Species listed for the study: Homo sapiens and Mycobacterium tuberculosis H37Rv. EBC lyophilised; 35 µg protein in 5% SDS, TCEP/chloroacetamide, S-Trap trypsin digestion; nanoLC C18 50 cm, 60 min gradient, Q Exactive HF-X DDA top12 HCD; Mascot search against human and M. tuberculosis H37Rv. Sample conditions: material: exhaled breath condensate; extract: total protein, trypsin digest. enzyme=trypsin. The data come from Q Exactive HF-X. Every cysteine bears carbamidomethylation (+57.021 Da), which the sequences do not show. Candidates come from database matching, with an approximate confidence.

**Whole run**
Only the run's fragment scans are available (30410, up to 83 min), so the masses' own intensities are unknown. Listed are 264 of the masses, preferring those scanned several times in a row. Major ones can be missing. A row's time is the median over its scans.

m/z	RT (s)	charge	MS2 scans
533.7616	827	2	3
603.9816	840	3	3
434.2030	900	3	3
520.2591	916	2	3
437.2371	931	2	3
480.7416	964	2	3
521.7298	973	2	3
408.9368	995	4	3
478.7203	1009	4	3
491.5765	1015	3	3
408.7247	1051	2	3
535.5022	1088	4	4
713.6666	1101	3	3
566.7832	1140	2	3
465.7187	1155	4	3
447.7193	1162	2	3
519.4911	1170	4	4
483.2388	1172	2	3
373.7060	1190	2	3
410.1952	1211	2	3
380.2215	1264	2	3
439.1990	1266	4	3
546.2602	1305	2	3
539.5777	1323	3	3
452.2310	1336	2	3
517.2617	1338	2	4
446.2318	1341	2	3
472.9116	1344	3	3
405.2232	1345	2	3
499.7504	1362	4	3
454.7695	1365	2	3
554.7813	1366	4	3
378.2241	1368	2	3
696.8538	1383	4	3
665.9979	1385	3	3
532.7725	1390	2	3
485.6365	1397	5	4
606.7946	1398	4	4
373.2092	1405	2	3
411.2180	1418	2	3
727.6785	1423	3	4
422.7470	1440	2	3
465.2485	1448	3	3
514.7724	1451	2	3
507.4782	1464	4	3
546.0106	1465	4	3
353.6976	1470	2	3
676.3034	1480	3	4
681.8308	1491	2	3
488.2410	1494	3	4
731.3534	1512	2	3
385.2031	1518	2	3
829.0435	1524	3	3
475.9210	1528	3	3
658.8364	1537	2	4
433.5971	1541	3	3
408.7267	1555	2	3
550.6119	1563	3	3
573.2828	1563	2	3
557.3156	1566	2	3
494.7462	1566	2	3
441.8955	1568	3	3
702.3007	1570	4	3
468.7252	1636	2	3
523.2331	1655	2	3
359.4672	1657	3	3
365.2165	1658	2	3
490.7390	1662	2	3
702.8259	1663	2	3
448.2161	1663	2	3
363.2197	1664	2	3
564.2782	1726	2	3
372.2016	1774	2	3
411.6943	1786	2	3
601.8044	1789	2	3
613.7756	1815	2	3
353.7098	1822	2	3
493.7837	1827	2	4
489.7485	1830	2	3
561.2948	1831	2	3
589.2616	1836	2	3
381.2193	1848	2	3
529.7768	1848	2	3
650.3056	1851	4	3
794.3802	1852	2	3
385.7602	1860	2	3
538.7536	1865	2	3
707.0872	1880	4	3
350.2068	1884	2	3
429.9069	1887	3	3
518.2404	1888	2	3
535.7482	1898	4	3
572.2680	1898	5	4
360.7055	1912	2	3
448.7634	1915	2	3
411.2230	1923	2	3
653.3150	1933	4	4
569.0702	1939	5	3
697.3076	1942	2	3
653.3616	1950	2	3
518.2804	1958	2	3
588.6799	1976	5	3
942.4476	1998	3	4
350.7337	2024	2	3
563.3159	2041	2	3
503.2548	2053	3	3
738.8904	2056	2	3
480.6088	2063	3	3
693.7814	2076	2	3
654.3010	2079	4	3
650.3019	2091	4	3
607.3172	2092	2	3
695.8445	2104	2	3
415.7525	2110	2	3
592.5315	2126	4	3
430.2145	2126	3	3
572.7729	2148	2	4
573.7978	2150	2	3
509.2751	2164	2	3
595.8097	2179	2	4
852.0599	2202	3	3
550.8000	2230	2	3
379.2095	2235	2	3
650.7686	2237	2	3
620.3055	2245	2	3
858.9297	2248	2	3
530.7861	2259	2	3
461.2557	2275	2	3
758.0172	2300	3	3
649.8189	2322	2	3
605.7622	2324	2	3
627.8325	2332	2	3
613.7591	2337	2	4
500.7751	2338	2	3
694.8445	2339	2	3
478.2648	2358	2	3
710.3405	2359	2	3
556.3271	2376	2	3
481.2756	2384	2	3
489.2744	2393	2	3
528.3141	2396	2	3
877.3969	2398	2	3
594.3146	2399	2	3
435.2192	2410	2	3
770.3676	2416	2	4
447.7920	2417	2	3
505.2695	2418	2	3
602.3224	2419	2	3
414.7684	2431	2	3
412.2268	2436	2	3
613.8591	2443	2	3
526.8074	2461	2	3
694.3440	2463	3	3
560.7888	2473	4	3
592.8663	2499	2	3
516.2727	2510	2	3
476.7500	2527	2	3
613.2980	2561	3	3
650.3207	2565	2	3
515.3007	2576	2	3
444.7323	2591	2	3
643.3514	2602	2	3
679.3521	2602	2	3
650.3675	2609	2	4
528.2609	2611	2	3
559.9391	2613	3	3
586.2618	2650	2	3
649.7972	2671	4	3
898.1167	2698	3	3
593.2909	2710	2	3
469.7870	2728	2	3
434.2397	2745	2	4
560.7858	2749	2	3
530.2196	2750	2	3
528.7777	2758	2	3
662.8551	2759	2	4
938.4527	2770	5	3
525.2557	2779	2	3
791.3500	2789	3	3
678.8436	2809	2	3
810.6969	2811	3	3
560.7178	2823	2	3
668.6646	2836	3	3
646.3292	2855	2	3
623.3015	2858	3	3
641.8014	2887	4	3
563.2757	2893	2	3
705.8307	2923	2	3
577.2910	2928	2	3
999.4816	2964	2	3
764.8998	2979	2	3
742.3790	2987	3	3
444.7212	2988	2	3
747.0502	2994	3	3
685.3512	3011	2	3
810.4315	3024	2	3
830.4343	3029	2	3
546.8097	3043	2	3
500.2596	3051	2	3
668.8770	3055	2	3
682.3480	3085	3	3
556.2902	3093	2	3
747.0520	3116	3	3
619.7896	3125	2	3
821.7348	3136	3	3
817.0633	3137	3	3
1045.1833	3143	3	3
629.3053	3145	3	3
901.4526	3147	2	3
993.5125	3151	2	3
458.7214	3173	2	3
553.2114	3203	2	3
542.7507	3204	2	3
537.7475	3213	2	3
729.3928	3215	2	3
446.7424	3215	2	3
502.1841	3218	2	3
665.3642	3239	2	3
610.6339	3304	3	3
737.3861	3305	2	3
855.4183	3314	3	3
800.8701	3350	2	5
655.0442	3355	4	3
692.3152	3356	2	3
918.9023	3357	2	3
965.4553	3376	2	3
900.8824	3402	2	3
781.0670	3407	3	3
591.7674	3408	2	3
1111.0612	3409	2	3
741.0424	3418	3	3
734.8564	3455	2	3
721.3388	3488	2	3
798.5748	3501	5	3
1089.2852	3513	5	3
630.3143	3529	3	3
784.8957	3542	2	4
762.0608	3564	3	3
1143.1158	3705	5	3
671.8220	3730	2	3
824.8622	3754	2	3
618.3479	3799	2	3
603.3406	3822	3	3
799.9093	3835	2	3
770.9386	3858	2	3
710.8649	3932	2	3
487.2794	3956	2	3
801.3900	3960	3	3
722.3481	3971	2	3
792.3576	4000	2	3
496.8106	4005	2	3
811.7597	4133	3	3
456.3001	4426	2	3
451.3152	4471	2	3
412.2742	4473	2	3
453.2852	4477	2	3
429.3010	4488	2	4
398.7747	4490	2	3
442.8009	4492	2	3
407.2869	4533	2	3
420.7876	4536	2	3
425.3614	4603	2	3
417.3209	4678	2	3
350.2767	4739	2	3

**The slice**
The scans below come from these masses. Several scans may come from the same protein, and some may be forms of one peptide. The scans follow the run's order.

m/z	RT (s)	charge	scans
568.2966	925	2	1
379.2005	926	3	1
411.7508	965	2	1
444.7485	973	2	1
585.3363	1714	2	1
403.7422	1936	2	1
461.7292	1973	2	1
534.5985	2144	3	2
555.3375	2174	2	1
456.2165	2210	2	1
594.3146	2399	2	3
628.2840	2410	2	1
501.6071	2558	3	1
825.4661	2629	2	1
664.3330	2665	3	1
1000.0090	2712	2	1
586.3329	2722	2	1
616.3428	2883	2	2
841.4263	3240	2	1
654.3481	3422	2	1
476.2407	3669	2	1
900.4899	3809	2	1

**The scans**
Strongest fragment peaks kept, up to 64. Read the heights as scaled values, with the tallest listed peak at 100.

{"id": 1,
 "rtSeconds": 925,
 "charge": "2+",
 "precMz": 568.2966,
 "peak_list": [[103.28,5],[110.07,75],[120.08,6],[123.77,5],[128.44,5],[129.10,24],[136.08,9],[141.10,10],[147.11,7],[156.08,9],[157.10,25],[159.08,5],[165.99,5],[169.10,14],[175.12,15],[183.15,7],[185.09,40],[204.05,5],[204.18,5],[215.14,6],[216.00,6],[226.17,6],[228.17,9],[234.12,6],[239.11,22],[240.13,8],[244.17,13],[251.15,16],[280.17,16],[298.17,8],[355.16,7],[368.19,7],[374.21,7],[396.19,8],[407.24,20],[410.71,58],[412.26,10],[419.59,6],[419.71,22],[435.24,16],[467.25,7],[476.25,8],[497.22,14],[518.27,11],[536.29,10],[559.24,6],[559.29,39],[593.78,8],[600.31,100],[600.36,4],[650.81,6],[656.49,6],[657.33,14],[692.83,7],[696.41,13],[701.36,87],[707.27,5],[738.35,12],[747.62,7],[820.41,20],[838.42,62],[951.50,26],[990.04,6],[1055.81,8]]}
Fragment annotation: 175.12 [y1 +R], 374.21 [y3 +QA], 600.31 [y5 +PE], 701.36 [y6 +T], 838.42 [y7 +H], 419.71 [y7++], 951.50 [y8 +L], 476.25 [y8++], 185.09 [b2 +SP], 298.17 [b3 +L], 435.24 [b4 +H], 536.29 [b5 +T], 820.41 [y7-H2O], 410.71 [y7-H2O++], 467.25 [y8-H2O++], 280.17 [b3-H2O], 518.27 [b5-H2O], 157.10 [a2], 407.24 [a4], 559.29 [prec-H2O++], 239.11 [int HT], 251.15 [int LH], 355.16 [int PEQ], 110.07 [imm. H]
First choice: SPLHTPEQAR, 99%
From: Conserved protein (Rv1769, O06802)

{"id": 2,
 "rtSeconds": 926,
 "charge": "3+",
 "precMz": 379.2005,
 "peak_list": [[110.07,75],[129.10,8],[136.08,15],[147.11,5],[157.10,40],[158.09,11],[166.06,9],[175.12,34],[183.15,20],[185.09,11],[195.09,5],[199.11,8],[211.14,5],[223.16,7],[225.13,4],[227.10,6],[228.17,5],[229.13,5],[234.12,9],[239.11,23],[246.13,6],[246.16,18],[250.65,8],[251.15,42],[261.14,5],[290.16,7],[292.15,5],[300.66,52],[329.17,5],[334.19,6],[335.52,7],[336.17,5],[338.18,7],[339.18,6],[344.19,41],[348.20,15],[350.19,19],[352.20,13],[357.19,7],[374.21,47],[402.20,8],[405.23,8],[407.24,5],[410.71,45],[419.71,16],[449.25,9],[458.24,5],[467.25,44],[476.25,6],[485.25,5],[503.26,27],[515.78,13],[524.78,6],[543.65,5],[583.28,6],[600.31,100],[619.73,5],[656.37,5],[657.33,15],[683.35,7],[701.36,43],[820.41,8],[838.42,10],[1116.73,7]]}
Same neutral mass as scan 1, in a different charge state and at about the same time. Shared peaks include that scan's b2, y1, y3, y5, y6, y7, y7++ and y8++.
Fragment annotation: 175.12 [y1 +R], 246.16 [y2 +A], 374.21 [y3 +Q], 503.26 [y4 +E], 600.31 [y5 +P], 300.66 [y5++], 701.36 [y6 +T], 838.42 [y7 +H], 419.71 [y7++], 476.25 [y8++ +L], 524.78 [y9++ +P], 350.19 [y9+++], 185.09 [b2 +SP], 158.09 [y1-NH3], 229.13 [y2-NH3], 357.19 [y3-NH3], 485.25 [y4-H2O], 583.28 [y5-NH3], 292.15 [y5-NH3++], 683.35 [y6-H2O], 820.41 [y7-H2O], 410.71 [y7-H2O++], 467.25 [y8-H2O++], 515.78 [y9-H2O++], 157.10 [a2], 183.15 [int PL-CO], 199.11 [int TP], 211.14 [int PL], 223.16 [int LH-CO], 227.10 [int PE], 239.11 [int HT], 251.15 [int LH], 334.19 [int LHT-H2O], 336.17 [int HTP], 348.20 [int PLH], 352.20 [int LHT], 449.25 [int PLHT], 110.07 [imm. H]
First choice: SPLHTPEQAR, 99%
From: Conserved protein (Rv1769, O06802)

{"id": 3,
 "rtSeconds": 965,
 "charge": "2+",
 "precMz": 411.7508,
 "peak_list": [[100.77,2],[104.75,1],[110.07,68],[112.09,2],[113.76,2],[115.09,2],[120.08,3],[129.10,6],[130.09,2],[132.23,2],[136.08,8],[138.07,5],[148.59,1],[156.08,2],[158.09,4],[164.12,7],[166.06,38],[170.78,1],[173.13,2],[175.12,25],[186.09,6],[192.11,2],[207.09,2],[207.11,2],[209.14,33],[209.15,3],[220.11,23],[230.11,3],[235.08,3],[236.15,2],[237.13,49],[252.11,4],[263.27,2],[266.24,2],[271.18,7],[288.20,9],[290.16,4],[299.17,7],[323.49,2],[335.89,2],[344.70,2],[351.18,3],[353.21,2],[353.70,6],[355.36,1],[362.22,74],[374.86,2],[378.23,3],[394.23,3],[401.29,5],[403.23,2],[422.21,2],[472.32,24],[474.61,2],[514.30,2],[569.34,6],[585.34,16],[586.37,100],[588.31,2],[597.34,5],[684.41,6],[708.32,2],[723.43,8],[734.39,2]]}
Fragment annotation: 175.12 [y1 +R], 288.20 [y2 +I], 401.29 [y3 +I], 472.32 [y4 +A], 586.37 [y5 +N], 723.43 [y6 +H], 362.22 [y6++], 237.13 [b2 +VH], 351.18 [b3 +N], 422.21 [b4 +A], 158.09 [y1-NH3], 271.18 [y2-NH3], 569.34 [y5-NH3], 353.70 [y6-NH3++], 209.14 [a2], 403.23 [prec-NH3++], 186.09 [int NA], 252.11 [int HN], 299.17 [int NAI], 110.07 [imm. H], 112.09 [imm. R-NH3]
First choice: VHNAIIR, 99%
From: Conserved protein (Rv1769, O06802)

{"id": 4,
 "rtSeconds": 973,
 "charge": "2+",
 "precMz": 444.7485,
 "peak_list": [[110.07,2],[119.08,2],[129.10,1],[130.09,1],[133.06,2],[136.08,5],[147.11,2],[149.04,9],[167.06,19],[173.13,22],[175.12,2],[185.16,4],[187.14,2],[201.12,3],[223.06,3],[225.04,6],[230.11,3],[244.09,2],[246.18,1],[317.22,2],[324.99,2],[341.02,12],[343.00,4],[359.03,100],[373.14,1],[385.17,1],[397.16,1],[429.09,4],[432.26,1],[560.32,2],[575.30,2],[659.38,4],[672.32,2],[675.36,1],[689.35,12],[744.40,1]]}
Fragment annotation: 175.12 [y1 +R], 432.26 [y4 +GLS], 560.32 [y5 +Q], 659.38 [y6 +V], 230.11 [b2 +TQ]
First choice: TQVQGLSR, 80% / TQVADAKR, 10%
From: histidine kinase (Rv3365c, Q93IG6), if the peptide is right

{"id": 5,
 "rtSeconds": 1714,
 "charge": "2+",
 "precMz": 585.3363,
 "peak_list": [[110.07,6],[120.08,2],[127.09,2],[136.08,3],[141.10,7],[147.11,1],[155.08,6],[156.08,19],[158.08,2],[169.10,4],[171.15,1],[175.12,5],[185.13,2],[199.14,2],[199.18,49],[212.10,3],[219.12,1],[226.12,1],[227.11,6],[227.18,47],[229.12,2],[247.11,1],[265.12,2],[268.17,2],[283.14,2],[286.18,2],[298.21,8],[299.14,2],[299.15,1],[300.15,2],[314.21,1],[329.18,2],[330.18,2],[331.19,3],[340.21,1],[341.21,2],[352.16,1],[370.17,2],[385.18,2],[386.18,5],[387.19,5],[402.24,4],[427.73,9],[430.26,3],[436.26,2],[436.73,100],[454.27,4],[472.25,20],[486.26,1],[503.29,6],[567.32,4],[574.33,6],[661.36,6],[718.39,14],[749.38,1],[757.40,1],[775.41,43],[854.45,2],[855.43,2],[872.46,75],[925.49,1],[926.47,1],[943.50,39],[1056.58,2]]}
Fragment annotation: 175.12 [y1 +R], 402.24 [y4 +GGL], 503.29 [y5 +T], 574.33 [y6 +A], 661.36 [y7 +S], 331.19 [y7++], 718.39 [y8 +G], 775.41 [y9 +G], 872.46 [y10 +P], 436.73 [y10++], 943.50 [y11 +A], 472.25 [y11++], 1056.58 [y12 +I], 227.18 [b2 +II], 298.21 [b3 +A], 757.40 [y9-H2O], 854.45 [y10-H2O], 855.43 [y10-NH3], 427.73 [y10-H2O++], 925.49 [y11-H2O], 926.47 [y11-NH3], 199.18 [a2], 127.09 [int PG-CO], 141.10 [int AP-CO], 155.08 [int PG], 169.10 [int AP], 185.13 [int IA], 212.10 [int PGG], 226.12 [int APG], 283.14 [int APGG], 299.14 [int PGGS], 329.18 [int TGGL], 370.17 [int PGGSA]
First choice: IIAPGGSATGGLR, 99%
From: Cellulose/chitin binding protein Rv1987 (CBD2, P9WLQ1)

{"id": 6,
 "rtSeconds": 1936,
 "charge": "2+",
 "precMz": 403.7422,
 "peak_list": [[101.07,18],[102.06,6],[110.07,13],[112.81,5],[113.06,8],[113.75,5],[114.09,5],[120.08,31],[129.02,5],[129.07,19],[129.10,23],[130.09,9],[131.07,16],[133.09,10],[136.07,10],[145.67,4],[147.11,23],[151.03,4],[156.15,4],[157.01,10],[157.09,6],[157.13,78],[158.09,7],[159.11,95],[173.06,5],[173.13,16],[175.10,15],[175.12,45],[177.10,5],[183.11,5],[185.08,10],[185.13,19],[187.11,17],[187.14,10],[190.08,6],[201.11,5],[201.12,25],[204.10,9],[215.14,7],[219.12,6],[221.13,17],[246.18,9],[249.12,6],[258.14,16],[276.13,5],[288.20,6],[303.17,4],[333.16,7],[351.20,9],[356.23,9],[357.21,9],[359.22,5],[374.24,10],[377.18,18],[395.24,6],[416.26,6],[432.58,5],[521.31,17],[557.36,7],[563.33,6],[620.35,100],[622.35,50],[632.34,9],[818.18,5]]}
Fragment annotation: 147.11 [y1 +K], 246.18 [y2 +V], 374.24 [y3 +Q], 521.31 [y4 +F], 622.35 [y5 +T], 185.13 [b2 +AL], 129.10 [y1-H2O], 130.09 [y1-NH3], 356.23 [y3-H2O], 357.21 [y3-NH3], 359.22 [y6-H2O++], 157.13 [a2], 377.18 [int TFQ], 101.07 [imm. Q], 120.08 [imm. F]
First choice: ALTFQVK, 95%
From: Trehalose import ATP-binding protein SugC (sugC, P9WQI3)

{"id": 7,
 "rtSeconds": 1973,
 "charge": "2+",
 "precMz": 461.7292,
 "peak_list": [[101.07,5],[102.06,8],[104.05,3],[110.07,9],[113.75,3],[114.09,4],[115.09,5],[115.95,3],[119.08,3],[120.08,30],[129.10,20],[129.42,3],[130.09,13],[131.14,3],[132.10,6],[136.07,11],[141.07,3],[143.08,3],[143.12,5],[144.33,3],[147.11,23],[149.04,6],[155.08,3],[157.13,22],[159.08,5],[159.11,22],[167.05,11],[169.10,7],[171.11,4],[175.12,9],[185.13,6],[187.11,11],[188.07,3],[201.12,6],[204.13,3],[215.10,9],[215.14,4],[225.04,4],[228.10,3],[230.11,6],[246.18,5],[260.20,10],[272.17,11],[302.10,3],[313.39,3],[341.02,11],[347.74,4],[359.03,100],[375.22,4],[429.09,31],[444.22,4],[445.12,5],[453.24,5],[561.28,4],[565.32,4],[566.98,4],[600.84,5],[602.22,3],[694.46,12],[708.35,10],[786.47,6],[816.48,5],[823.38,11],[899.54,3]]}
Fragment annotation: 147.11 [y1 +K], 260.20 [y2 +L], 375.22 [y3 +D], 561.28 [y5 +GE], 708.35 [y6 +F], 823.38 [y7 +D], 215.10 [b2 +VD], 129.10 [y1-H2O], 130.09 [y1-NH3], 187.11 [a2], 302.10 [int GED], 102.06 [imm. E], 120.08 [imm. F]
First choice: VDFGEDLK, 99%
From: Lipoprotein LprN (lprN, I6Y3P1)

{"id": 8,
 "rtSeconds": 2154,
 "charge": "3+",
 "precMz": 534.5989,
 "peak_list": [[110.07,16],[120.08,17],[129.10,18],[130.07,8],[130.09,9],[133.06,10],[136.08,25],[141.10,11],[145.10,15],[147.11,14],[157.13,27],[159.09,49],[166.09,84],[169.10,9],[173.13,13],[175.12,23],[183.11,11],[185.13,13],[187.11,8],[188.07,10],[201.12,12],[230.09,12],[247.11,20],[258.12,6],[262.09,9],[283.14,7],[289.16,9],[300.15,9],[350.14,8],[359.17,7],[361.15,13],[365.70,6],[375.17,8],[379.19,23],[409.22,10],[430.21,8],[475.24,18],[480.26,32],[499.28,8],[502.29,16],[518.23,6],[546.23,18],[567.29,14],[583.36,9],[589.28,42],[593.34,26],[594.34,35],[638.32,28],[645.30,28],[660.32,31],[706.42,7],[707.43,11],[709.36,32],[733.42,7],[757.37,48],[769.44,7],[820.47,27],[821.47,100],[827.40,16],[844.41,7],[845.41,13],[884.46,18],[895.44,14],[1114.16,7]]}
Fragment annotation: 175.12 [y1 +R], 289.16 [y2 +N], 475.24 [y3 +W], 589.28 [y4 +N], 660.32 [y5 +A], 757.37 [y6 +P], 379.19 [y6++], 844.41 [y7 +S], 546.23 [b5], 645.30 [b6 +V], 845.41 [b8 +LS], 827.40 [b8-H2O], 518.23 [a5], 283.14 [int PAN], 110.07 [imm. H], 136.08 [imm. Y], 159.09 [imm. W]
First choice: SGTHYVLSPANWNR, 99%
From: Cellulose/chitin binding protein Rv1987 (CBD2, P9WLQ1)
Another precursor seems to contribute: VM[Oxidation]NLIAAYR, 2+, precursor 533.79. Ions: 247.11 [b2], 361.15 [b3], 409.22 [y3], 480.26 [y4], 593.34 [y5], 706.42 [y6], 820.47 [y7]

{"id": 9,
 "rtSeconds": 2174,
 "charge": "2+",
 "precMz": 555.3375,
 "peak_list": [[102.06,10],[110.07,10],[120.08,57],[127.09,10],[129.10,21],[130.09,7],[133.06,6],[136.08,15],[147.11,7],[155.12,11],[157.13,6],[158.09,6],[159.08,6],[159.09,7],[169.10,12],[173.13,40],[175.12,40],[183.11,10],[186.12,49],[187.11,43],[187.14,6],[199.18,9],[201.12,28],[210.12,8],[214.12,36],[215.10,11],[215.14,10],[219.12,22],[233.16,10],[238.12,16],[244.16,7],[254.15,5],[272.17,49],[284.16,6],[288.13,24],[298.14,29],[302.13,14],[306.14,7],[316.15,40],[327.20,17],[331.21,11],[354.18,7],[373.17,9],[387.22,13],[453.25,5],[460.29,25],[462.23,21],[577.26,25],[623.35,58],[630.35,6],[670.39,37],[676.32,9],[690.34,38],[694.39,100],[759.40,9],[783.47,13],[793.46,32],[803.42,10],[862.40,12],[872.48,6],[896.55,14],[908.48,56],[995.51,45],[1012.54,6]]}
Fragment annotation: 147.11 [y1 +K], 670.39 [y7], 783.47 [y8 +L], 896.55 [y9 +L], 214.12 [b2 +NV], 327.20 [b3 +L], 793.46 [b8], 129.10 [y1-H2O], 130.09 [y1-NH3], 201.12 [y2-NH3], 186.12 [a2]
First choice: NVLLPANAVAK, 98%
From: Lipoprotein LprN (lprN, I6Y3P1)

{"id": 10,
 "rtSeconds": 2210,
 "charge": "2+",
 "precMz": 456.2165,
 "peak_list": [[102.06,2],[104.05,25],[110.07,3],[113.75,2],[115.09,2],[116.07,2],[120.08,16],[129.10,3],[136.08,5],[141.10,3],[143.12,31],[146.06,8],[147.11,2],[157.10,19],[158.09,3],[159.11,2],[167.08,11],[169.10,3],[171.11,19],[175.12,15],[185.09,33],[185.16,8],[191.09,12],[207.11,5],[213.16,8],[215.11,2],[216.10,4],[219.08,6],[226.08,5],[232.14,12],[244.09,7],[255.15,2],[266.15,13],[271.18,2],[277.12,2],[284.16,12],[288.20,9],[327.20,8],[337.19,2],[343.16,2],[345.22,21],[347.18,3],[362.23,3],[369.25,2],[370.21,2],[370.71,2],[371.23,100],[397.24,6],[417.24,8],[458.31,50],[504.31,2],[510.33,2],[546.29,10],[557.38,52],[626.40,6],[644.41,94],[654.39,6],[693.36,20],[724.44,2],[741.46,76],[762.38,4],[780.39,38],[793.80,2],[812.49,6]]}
Fragment annotation: 175.12 [y1 +R], 288.20 [y2 +L], 417.24 [y3 +E], 546.29 [y4 +E], 693.36 [y5 +F], 347.18 [y5++], 780.39 [y6 +S], 219.08 [b2 +MS], 158.09 [y1-NH3], 271.18 [y2-NH3], 762.38 [y6-H2O], 191.09 [a2], 102.06 [imm. E], 104.05 [imm. M], 120.08 [imm. F]
First choice: MSFEELR, 99%
From: Conserved protein (Rv1769, O06802)
Another precursor seems to contribute: VAPSVLLGR, 2+, precursor 456.29. Ions: 171.11 [b2], 232.14 [y2], 345.22 [y3], 458.31 [y4], 557.38 [y5], 644.41 [y6], 741.46 [y7], 812.49 [y8]

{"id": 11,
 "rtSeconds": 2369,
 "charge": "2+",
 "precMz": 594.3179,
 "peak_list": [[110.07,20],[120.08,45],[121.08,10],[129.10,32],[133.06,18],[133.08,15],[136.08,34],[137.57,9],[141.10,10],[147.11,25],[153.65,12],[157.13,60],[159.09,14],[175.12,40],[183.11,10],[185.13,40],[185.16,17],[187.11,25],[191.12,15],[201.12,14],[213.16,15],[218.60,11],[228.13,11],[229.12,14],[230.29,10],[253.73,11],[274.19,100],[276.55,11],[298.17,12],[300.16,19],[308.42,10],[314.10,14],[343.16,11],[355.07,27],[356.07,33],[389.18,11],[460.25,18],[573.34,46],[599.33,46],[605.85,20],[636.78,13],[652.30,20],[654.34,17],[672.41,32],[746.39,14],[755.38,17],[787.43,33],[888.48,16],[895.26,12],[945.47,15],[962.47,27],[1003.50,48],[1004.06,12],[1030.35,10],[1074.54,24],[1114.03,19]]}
Fragment annotation: 175.12 [y1 +R], 274.19 [y2 +V], 460.25 [y4 +AD], 573.34 [y5 +I], 672.41 [y6 +V], 787.43 [y7 +D], 888.48 [y8 +T], 1003.50 [y9 +D], 1074.54 [y10 +A], 185.13 [b2 +LA], 300.16 [b3 +D], 157.13 [a2]
First choice: LADTDVIADVR, 99%
From: histidine kinase (Rv3365c, Q93IG6)

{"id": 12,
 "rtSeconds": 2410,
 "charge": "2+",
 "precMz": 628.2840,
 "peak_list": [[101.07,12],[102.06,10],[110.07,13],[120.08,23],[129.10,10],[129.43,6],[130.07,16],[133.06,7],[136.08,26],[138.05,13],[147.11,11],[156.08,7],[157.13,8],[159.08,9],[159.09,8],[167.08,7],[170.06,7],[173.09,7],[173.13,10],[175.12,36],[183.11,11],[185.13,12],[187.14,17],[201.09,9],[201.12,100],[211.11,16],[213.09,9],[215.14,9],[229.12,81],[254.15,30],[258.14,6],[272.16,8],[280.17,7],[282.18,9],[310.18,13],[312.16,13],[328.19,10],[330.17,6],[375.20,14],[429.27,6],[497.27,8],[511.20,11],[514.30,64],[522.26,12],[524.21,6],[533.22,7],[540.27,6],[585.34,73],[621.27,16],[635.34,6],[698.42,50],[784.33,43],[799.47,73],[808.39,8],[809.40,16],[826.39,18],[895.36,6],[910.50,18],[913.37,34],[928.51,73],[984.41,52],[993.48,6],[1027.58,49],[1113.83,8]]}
Fragment annotation: 175.12 [y1 +R], 375.20 [y3 +AE], 621.27 [y5 +MD], 784.33 [y6 +Y], 913.37 [y7 +E], 984.41 [y8 +A], 159.08 [b2 +AS], 272.16 [b3 +L], 895.36 [y7-H2O], 254.15 [b3-H2O], 102.06 [imm. E], 136.08 [imm. Y]
First choice: ASLAEYMDAER, 99%
From: Aminopeptidase N (pepN, L7N655)
Another precursor seems to contribute: EVVETLAPIER, 2+, precursor 628.35. Ions: 229.12 [b2], 328.19 [b3], 514.30 [y4], 585.34 [y5], 698.42 [y6], 799.47 [y7], 928.51 [y8], 1027.58 [y9]

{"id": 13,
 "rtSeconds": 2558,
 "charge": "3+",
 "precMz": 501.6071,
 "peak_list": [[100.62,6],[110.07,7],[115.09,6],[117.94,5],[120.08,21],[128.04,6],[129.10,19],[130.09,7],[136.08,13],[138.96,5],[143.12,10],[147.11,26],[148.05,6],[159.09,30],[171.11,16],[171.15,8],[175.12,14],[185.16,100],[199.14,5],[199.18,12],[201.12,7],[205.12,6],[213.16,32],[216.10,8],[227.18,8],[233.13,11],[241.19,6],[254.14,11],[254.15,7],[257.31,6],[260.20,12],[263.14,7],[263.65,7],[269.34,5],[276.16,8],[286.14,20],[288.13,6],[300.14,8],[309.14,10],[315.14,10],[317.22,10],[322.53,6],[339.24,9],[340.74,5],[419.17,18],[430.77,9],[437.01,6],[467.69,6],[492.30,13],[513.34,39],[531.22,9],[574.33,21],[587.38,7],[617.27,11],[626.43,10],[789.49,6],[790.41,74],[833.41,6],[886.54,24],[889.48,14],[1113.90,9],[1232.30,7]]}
Fragment annotation: 147.11 [y1 +K], 260.20 [y2 +L], 317.22 [y3 +G], 513.34 [y5 +PV], 626.43 [y6 +L], 789.49 [y7 +Y], 886.54 [y8 +P], 419.17 [b3 +DRM[Oxidation]], 617.27 [b5 +PT], 309.14 [b5++], 129.10 [y1-H2O], 130.09 [y1-NH3], 300.14 [b5-H2O++], 254.15 [int PVG], 136.08 [imm. Y]
First choice: DRM[Oxidation]PTPYLPVGLK, 99%
From: Conserved protein (Rv1769, O06802)

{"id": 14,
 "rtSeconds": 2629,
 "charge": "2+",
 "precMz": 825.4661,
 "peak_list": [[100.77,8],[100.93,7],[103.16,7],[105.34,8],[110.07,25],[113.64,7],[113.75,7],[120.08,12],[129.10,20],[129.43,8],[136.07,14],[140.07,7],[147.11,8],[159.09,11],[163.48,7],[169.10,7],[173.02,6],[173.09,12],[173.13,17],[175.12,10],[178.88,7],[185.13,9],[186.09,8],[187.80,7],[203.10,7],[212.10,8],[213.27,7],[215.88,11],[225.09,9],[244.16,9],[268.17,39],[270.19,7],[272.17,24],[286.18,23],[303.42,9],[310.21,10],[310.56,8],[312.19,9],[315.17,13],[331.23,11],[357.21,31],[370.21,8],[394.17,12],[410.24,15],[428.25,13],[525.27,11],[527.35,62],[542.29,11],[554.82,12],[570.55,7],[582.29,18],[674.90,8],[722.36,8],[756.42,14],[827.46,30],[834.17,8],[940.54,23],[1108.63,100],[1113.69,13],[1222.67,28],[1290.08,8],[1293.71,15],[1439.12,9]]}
Fragment annotation: 147.11 [y1 +K], 331.23 [y3 +LA], 527.35 [y5 +PV], 756.42 [y7 +ND], 827.46 [y8 +A], 940.54 [y9 +I], 1108.63 [y11 +PA], 554.82 [y11++], 1222.67 [y12 +N], 1293.71 [y13 +A], 173.09 [b2 +AT], 286.18 [b3 +I], 357.21 [b4 +A], 428.25 [b5 +A], 542.29 [b6 +N], 129.10 [y1-H2O], 268.17 [b3-H2O], 410.24 [b5-H2O], 525.27 [b6-NH3], 169.10 [int PA], 185.13 [int IA], 186.09 [int AN], 212.10 [int NP], 310.21 [int PVL], 370.21 [int IAAN], 582.29 [int PAIAND]
First choice: ATIAANPAIANDPVLAK, 99%
From: Conserved protein (Rv1194c, O05296)

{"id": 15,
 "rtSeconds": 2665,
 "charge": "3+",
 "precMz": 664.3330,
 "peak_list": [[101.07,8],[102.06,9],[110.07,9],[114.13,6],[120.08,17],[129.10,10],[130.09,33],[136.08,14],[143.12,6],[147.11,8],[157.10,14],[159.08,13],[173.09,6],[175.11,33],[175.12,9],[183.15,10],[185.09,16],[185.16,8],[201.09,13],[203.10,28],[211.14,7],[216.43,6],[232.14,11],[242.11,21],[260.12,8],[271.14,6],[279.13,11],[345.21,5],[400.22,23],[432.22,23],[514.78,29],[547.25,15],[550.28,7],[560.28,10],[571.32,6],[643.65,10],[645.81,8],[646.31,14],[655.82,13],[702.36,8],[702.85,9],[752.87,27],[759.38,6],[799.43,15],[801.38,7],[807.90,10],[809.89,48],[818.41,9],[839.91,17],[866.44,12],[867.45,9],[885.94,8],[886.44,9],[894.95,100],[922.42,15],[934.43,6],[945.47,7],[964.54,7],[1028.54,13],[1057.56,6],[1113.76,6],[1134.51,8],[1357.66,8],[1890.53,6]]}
Fragment annotation: 175.12 [y1 +R], 232.14 [y2 +G], 432.22 [y4 +AE], 547.25 [y5 +D], 646.31 [y6 +V], 922.42 [y8 +FE], 1134.51 [y10 +PD], 645.81 [y11++ +R], 752.87 [y13++ +TL], 809.89 [y14++ +N], 866.44 [y15++ +L], 894.95 [y16++ +G], 945.47 [y17++ +T], 203.10 [b2 +TT], 260.12 [b3 +G], 801.38 [y14-NH3++], 885.94 [y16-H2O++], 886.44 [y16-NH3++], 185.09 [b2-H2O], 242.11 [b3-H2O], 175.11 [a2], 159.08 [int TG], 173.09 [int AE-CO], 201.09 [int AE], 102.06 [imm. E], 120.08 [imm. F]
First choice: TTGLNTLRPDFEVDAEGR, 99%
From: Aminopeptidase N (pepN, L7N655)

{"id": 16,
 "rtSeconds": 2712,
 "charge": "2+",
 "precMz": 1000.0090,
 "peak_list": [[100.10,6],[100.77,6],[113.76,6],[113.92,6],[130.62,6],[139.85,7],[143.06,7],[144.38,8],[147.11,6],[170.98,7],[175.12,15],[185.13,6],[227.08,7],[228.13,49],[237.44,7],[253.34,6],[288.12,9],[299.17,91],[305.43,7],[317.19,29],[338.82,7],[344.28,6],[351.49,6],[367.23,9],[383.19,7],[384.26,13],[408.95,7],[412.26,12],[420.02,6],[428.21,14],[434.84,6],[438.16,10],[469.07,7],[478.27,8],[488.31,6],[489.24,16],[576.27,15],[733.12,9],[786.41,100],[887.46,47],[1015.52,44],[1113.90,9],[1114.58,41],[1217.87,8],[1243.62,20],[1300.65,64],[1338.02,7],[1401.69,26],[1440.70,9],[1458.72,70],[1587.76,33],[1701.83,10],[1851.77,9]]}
Fragment annotation: 175.12 [y1 +R], 317.19 [y3 +AA], 489.24 [y5 +GD], 576.27 [y6 +S], 786.41 [y8 +PL], 887.46 [y9 +T], 1015.52 [y10 +Q], 1114.58 [y11 +V], 1243.62 [y12 +E], 1300.65 [y13 +G], 1401.69 [y14 +T], 1458.72 [y15 +G], 1587.76 [y16 +E], 228.13 [b2 +LN], 299.17 [b3 +A], 412.26 [b4 +L], 1440.70 [y15-H2O], 384.26 [a4], 185.13 [int AL], 288.12 [int EGT], 428.21 [int NALE]
First choice: LNALEGTGEVQTPLSGDAAR, 99%
From: Conserved protein (Rv1769, O06802)

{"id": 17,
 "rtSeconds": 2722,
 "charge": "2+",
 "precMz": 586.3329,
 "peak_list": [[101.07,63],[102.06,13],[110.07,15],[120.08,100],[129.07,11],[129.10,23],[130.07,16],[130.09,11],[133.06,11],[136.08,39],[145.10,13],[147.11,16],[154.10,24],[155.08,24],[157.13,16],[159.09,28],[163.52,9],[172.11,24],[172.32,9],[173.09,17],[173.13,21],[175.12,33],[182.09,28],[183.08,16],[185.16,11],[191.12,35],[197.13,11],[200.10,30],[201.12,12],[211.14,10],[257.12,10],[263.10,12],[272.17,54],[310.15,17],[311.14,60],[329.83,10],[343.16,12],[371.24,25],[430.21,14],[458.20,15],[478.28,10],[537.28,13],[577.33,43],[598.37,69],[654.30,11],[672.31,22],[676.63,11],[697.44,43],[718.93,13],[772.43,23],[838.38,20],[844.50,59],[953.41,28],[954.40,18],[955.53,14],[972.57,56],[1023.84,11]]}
Fragment annotation: 175.12 [y1 +R], 272.17 [y2 +P], 371.24 [y3 +V], 598.37 [y5 +NL], 697.44 [y6 +V], 844.50 [y7 +F], 972.57 [y8 +Q], 200.10 [b2 +QA], 955.53 [y8-NH3], 182.09 [b2-H2O], 183.08 [b2-NH3], 310.15 [b3-H2O], 311.14 [b3-NH3], 458.20 [b4-NH3], 101.07 [a1], 172.11 [a2], 577.33 [prec-H2O++], 197.13 [int VP], 120.08 [imm. F]
First choice: QAQFVNLVPR, 99%
From: Lipoprotein LprN (lprN, I6Y3P1)

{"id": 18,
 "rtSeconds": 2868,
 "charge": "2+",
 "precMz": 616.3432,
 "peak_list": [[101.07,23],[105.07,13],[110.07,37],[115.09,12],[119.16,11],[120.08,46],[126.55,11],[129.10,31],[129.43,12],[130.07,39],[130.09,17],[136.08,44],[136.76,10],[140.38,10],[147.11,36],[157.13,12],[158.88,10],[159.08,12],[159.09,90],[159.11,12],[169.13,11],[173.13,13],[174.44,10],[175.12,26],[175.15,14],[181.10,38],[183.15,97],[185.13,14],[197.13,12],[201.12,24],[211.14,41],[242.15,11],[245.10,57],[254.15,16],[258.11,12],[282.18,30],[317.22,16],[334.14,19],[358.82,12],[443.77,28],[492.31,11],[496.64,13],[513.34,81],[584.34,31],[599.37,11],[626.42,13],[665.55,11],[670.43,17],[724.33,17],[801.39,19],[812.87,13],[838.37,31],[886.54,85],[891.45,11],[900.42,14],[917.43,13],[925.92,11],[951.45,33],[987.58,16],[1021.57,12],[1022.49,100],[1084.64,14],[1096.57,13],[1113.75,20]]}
Relative to scan 13, the neutral mass is about 271.13 Da lighter. The peaks in common include scan 13's y1, y3, y5, y6 and y8.
Fragment annotation: 147.11 [y1 +K], 317.22 [y3 +GL], 513.34 [y5 +PV], 626.42 [y6 +L], 886.54 [y8 +PY], 443.77 [y8++], 987.58 [y9 +T], 1084.64 [y10 +P], 245.10 [b2 +M[Oxidation]P], 129.10 [y1-H2O], 130.09 [y1-NH3], 181.10 [b2-CH4SO], 1021.57 [b10-CH4SO], 584.34 [prec-CH4SO++], 254.15 [int PVG], 136.08 [imm. Y]
First choice: M[Oxidation]PTPYLPVGLK, 99%
From: Conserved protein (Rv1769, O06802)

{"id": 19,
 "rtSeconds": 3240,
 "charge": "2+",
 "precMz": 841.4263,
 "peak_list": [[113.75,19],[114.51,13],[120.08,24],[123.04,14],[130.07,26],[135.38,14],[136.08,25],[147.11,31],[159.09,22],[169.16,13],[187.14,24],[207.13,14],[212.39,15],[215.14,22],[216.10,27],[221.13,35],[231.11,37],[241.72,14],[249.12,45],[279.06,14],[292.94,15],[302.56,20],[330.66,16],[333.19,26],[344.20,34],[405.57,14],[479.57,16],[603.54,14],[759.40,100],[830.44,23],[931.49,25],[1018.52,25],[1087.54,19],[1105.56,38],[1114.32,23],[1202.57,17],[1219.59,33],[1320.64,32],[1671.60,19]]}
Fragment annotation: 147.11 [y1 +K], 333.19 [y2 +W], 759.40 [y6], 830.44 [y7 +A], 931.49 [y8 +T], 1018.52 [y9 +S], 1105.56 [y10 +S], 1219.59 [y11 +N], 1320.64 [y12 +T], 249.12 [b2 +FT], 1087.54 [y10-H2O], 1202.57 [y11-NH3], 231.11 [b2-H2O], 344.20 [b3-H2O], 221.13 [a2], 187.14 [int TI-CO], 215.14 [int TI], 216.10 [int TN], 120.08 [imm. F], 159.09 [imm. W]
First choice: FTITNSSTAPLTDWK, 99%
From: Cellulose/chitin binding protein Rv1987 (CBD2, P9WLQ1)

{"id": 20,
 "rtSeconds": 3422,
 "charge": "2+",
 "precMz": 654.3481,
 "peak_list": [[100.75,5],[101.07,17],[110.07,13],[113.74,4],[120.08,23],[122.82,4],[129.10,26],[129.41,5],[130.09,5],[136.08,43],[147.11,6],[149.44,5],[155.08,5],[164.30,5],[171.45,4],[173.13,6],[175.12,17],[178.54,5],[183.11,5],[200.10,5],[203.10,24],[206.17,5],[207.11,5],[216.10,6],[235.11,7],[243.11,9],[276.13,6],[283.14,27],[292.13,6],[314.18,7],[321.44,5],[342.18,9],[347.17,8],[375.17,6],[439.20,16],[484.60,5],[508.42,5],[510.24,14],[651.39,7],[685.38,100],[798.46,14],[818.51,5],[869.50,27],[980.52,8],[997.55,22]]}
Fragment annotation: 175.12 [y1 +R], 685.38 [y6], 798.46 [y7 +I], 869.50 [y8 +A], 997.55 [y9 +Q], 439.20 [b3 +YFQ], 510.24 [b4 +A], 283.14 [a2], 155.08 [int PG], 200.10 [int QA], 276.13 [int FQ], 347.17 [int FQA], 101.07 [imm. Q], 120.08 [imm. F], 136.08 [imm. Y]
First choice: YFQAIPGVWAR, 99%
From: Aminopeptidase N (pepN, L7N655)

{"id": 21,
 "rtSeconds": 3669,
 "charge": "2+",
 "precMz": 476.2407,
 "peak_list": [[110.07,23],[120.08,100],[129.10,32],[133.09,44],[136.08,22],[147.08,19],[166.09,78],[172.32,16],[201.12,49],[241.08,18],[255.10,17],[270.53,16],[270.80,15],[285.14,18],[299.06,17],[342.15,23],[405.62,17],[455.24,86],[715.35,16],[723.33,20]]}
Fragment annotation: 166.09 [y1 +F], 285.14 [b2 +HF], 342.15 [b3 +G], 455.24 [b4 +L], 715.35 [b6 +PY], 110.07 [imm. H], 120.08 [imm. F], 136.08 [imm. Y]
First choice: HFGLPYAF, 99%
From: Aminopeptidase N (pepN, L7N655)

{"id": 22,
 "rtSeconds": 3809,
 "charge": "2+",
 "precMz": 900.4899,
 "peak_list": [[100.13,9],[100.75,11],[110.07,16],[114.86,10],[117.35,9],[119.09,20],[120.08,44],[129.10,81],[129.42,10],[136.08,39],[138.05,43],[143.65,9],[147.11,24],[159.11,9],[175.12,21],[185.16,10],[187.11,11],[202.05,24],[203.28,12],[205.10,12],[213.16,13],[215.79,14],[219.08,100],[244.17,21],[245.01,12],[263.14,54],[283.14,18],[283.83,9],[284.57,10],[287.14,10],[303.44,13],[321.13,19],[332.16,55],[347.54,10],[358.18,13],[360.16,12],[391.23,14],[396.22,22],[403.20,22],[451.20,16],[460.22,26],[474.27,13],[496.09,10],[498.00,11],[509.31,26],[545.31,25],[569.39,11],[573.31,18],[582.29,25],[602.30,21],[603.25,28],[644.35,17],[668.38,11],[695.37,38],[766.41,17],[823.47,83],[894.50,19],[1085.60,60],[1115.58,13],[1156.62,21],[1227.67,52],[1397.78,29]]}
Fragment annotation: 263.14 [y2 +PF], 391.23 [y3 +K], 1085.60 [y10], 1156.62 [y11 +A], 1227.67 [y12 +A], 1397.78 [y14 +GI], 219.08 [b2 +AM[Oxidation]], 332.16 [b3 +I], 403.20 [b4 +A], 460.22 [b5 +G], 573.31 [b6 +I], 644.35 [b7 +A], 396.22 [b5-CH4SO], 509.31 [b6-CH4SO], 545.31 [a6], 283.14 [int PGQ], 582.29 [int PGQGEL], 120.08 [imm. F]
First choice: AM[Oxidation]IAGIAAPGQGELLKPF, 99%
From: Aminopeptidase N (pepN, L7N655)

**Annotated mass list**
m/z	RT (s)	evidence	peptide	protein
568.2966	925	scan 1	SPLHTPEQAR	Conserved protein (O06802)
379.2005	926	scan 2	SPLHTPEQAR	Conserved protein (O06802)
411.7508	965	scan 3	VHNAIIR	Conserved protein (O06802)
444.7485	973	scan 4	TQVQGLSR (uncertain)	histidine kinase (Q93IG6), if the peptide is right
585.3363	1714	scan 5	IIAPGGSATGGLR	CBD2
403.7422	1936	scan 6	ALTFQVK	sugC
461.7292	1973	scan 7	VDFGEDLK	lprN
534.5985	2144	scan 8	SGTHYVLSPANWNR	CBD2
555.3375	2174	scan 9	NVLLPANAVAK	lprN
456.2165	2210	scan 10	MSFEELR	Conserved protein (O06802)
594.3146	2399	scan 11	LADTDVIADVR	histidine kinase (Q93IG6)
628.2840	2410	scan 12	ASLAEYMDAER	pepN
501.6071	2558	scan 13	DRM[Oxidation]PTPYLPVGLK	Conserved protein (O06802)
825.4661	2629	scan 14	ATIAANPAIANDPVLAK	Conserved protein (O05296)
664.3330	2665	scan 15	TTGLNTLRPDFEVDAEGR	pepN
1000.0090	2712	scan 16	LNALEGTGEVQTPLSGDAAR	Conserved protein (O06802)
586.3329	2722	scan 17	QAQFVNLVPR	lprN
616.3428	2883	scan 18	M[Oxidation]PTPYLPVGLK	Conserved protein (O06802)
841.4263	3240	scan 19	FTITNSSTAPLTDWK	CBD2
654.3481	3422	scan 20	YFQAIPGVWAR	pepN
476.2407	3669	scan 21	HFGLPYAF	pepN
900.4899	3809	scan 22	AM[Oxidation]IAGIAAPGQGELLKPF	pepN

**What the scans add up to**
- Scans 1, 2, 3, 10, 13, 16 and 18: 6 peptides of Conserved protein (Rv1769, O06802). These scans cover residues 178-187, 223-229, 234-240 and 334-366 of its 414 residues.
- Scans 5, 8 and 19: 3 peptides of Cellulose/chitin binding protein Rv1987 (CBD2, P9WLQ1). These scans cover residues 58-72 and 94-120 of its 142 residues.
- Scans 7, 9 and 17: 3 peptides of Lipoprotein LprN (lprN, I6Y3P1). These scans cover residues 94-104, 181-190 and 270-277 of its 384 residues.
- Scans 12, 15, 20, 21 and 22: 5 peptides of Aminopeptidase N (pepN, L7N655). These scans cover residues 219-229, 244-251, 447-464, 766-783 and 787-797 of its 861 residues.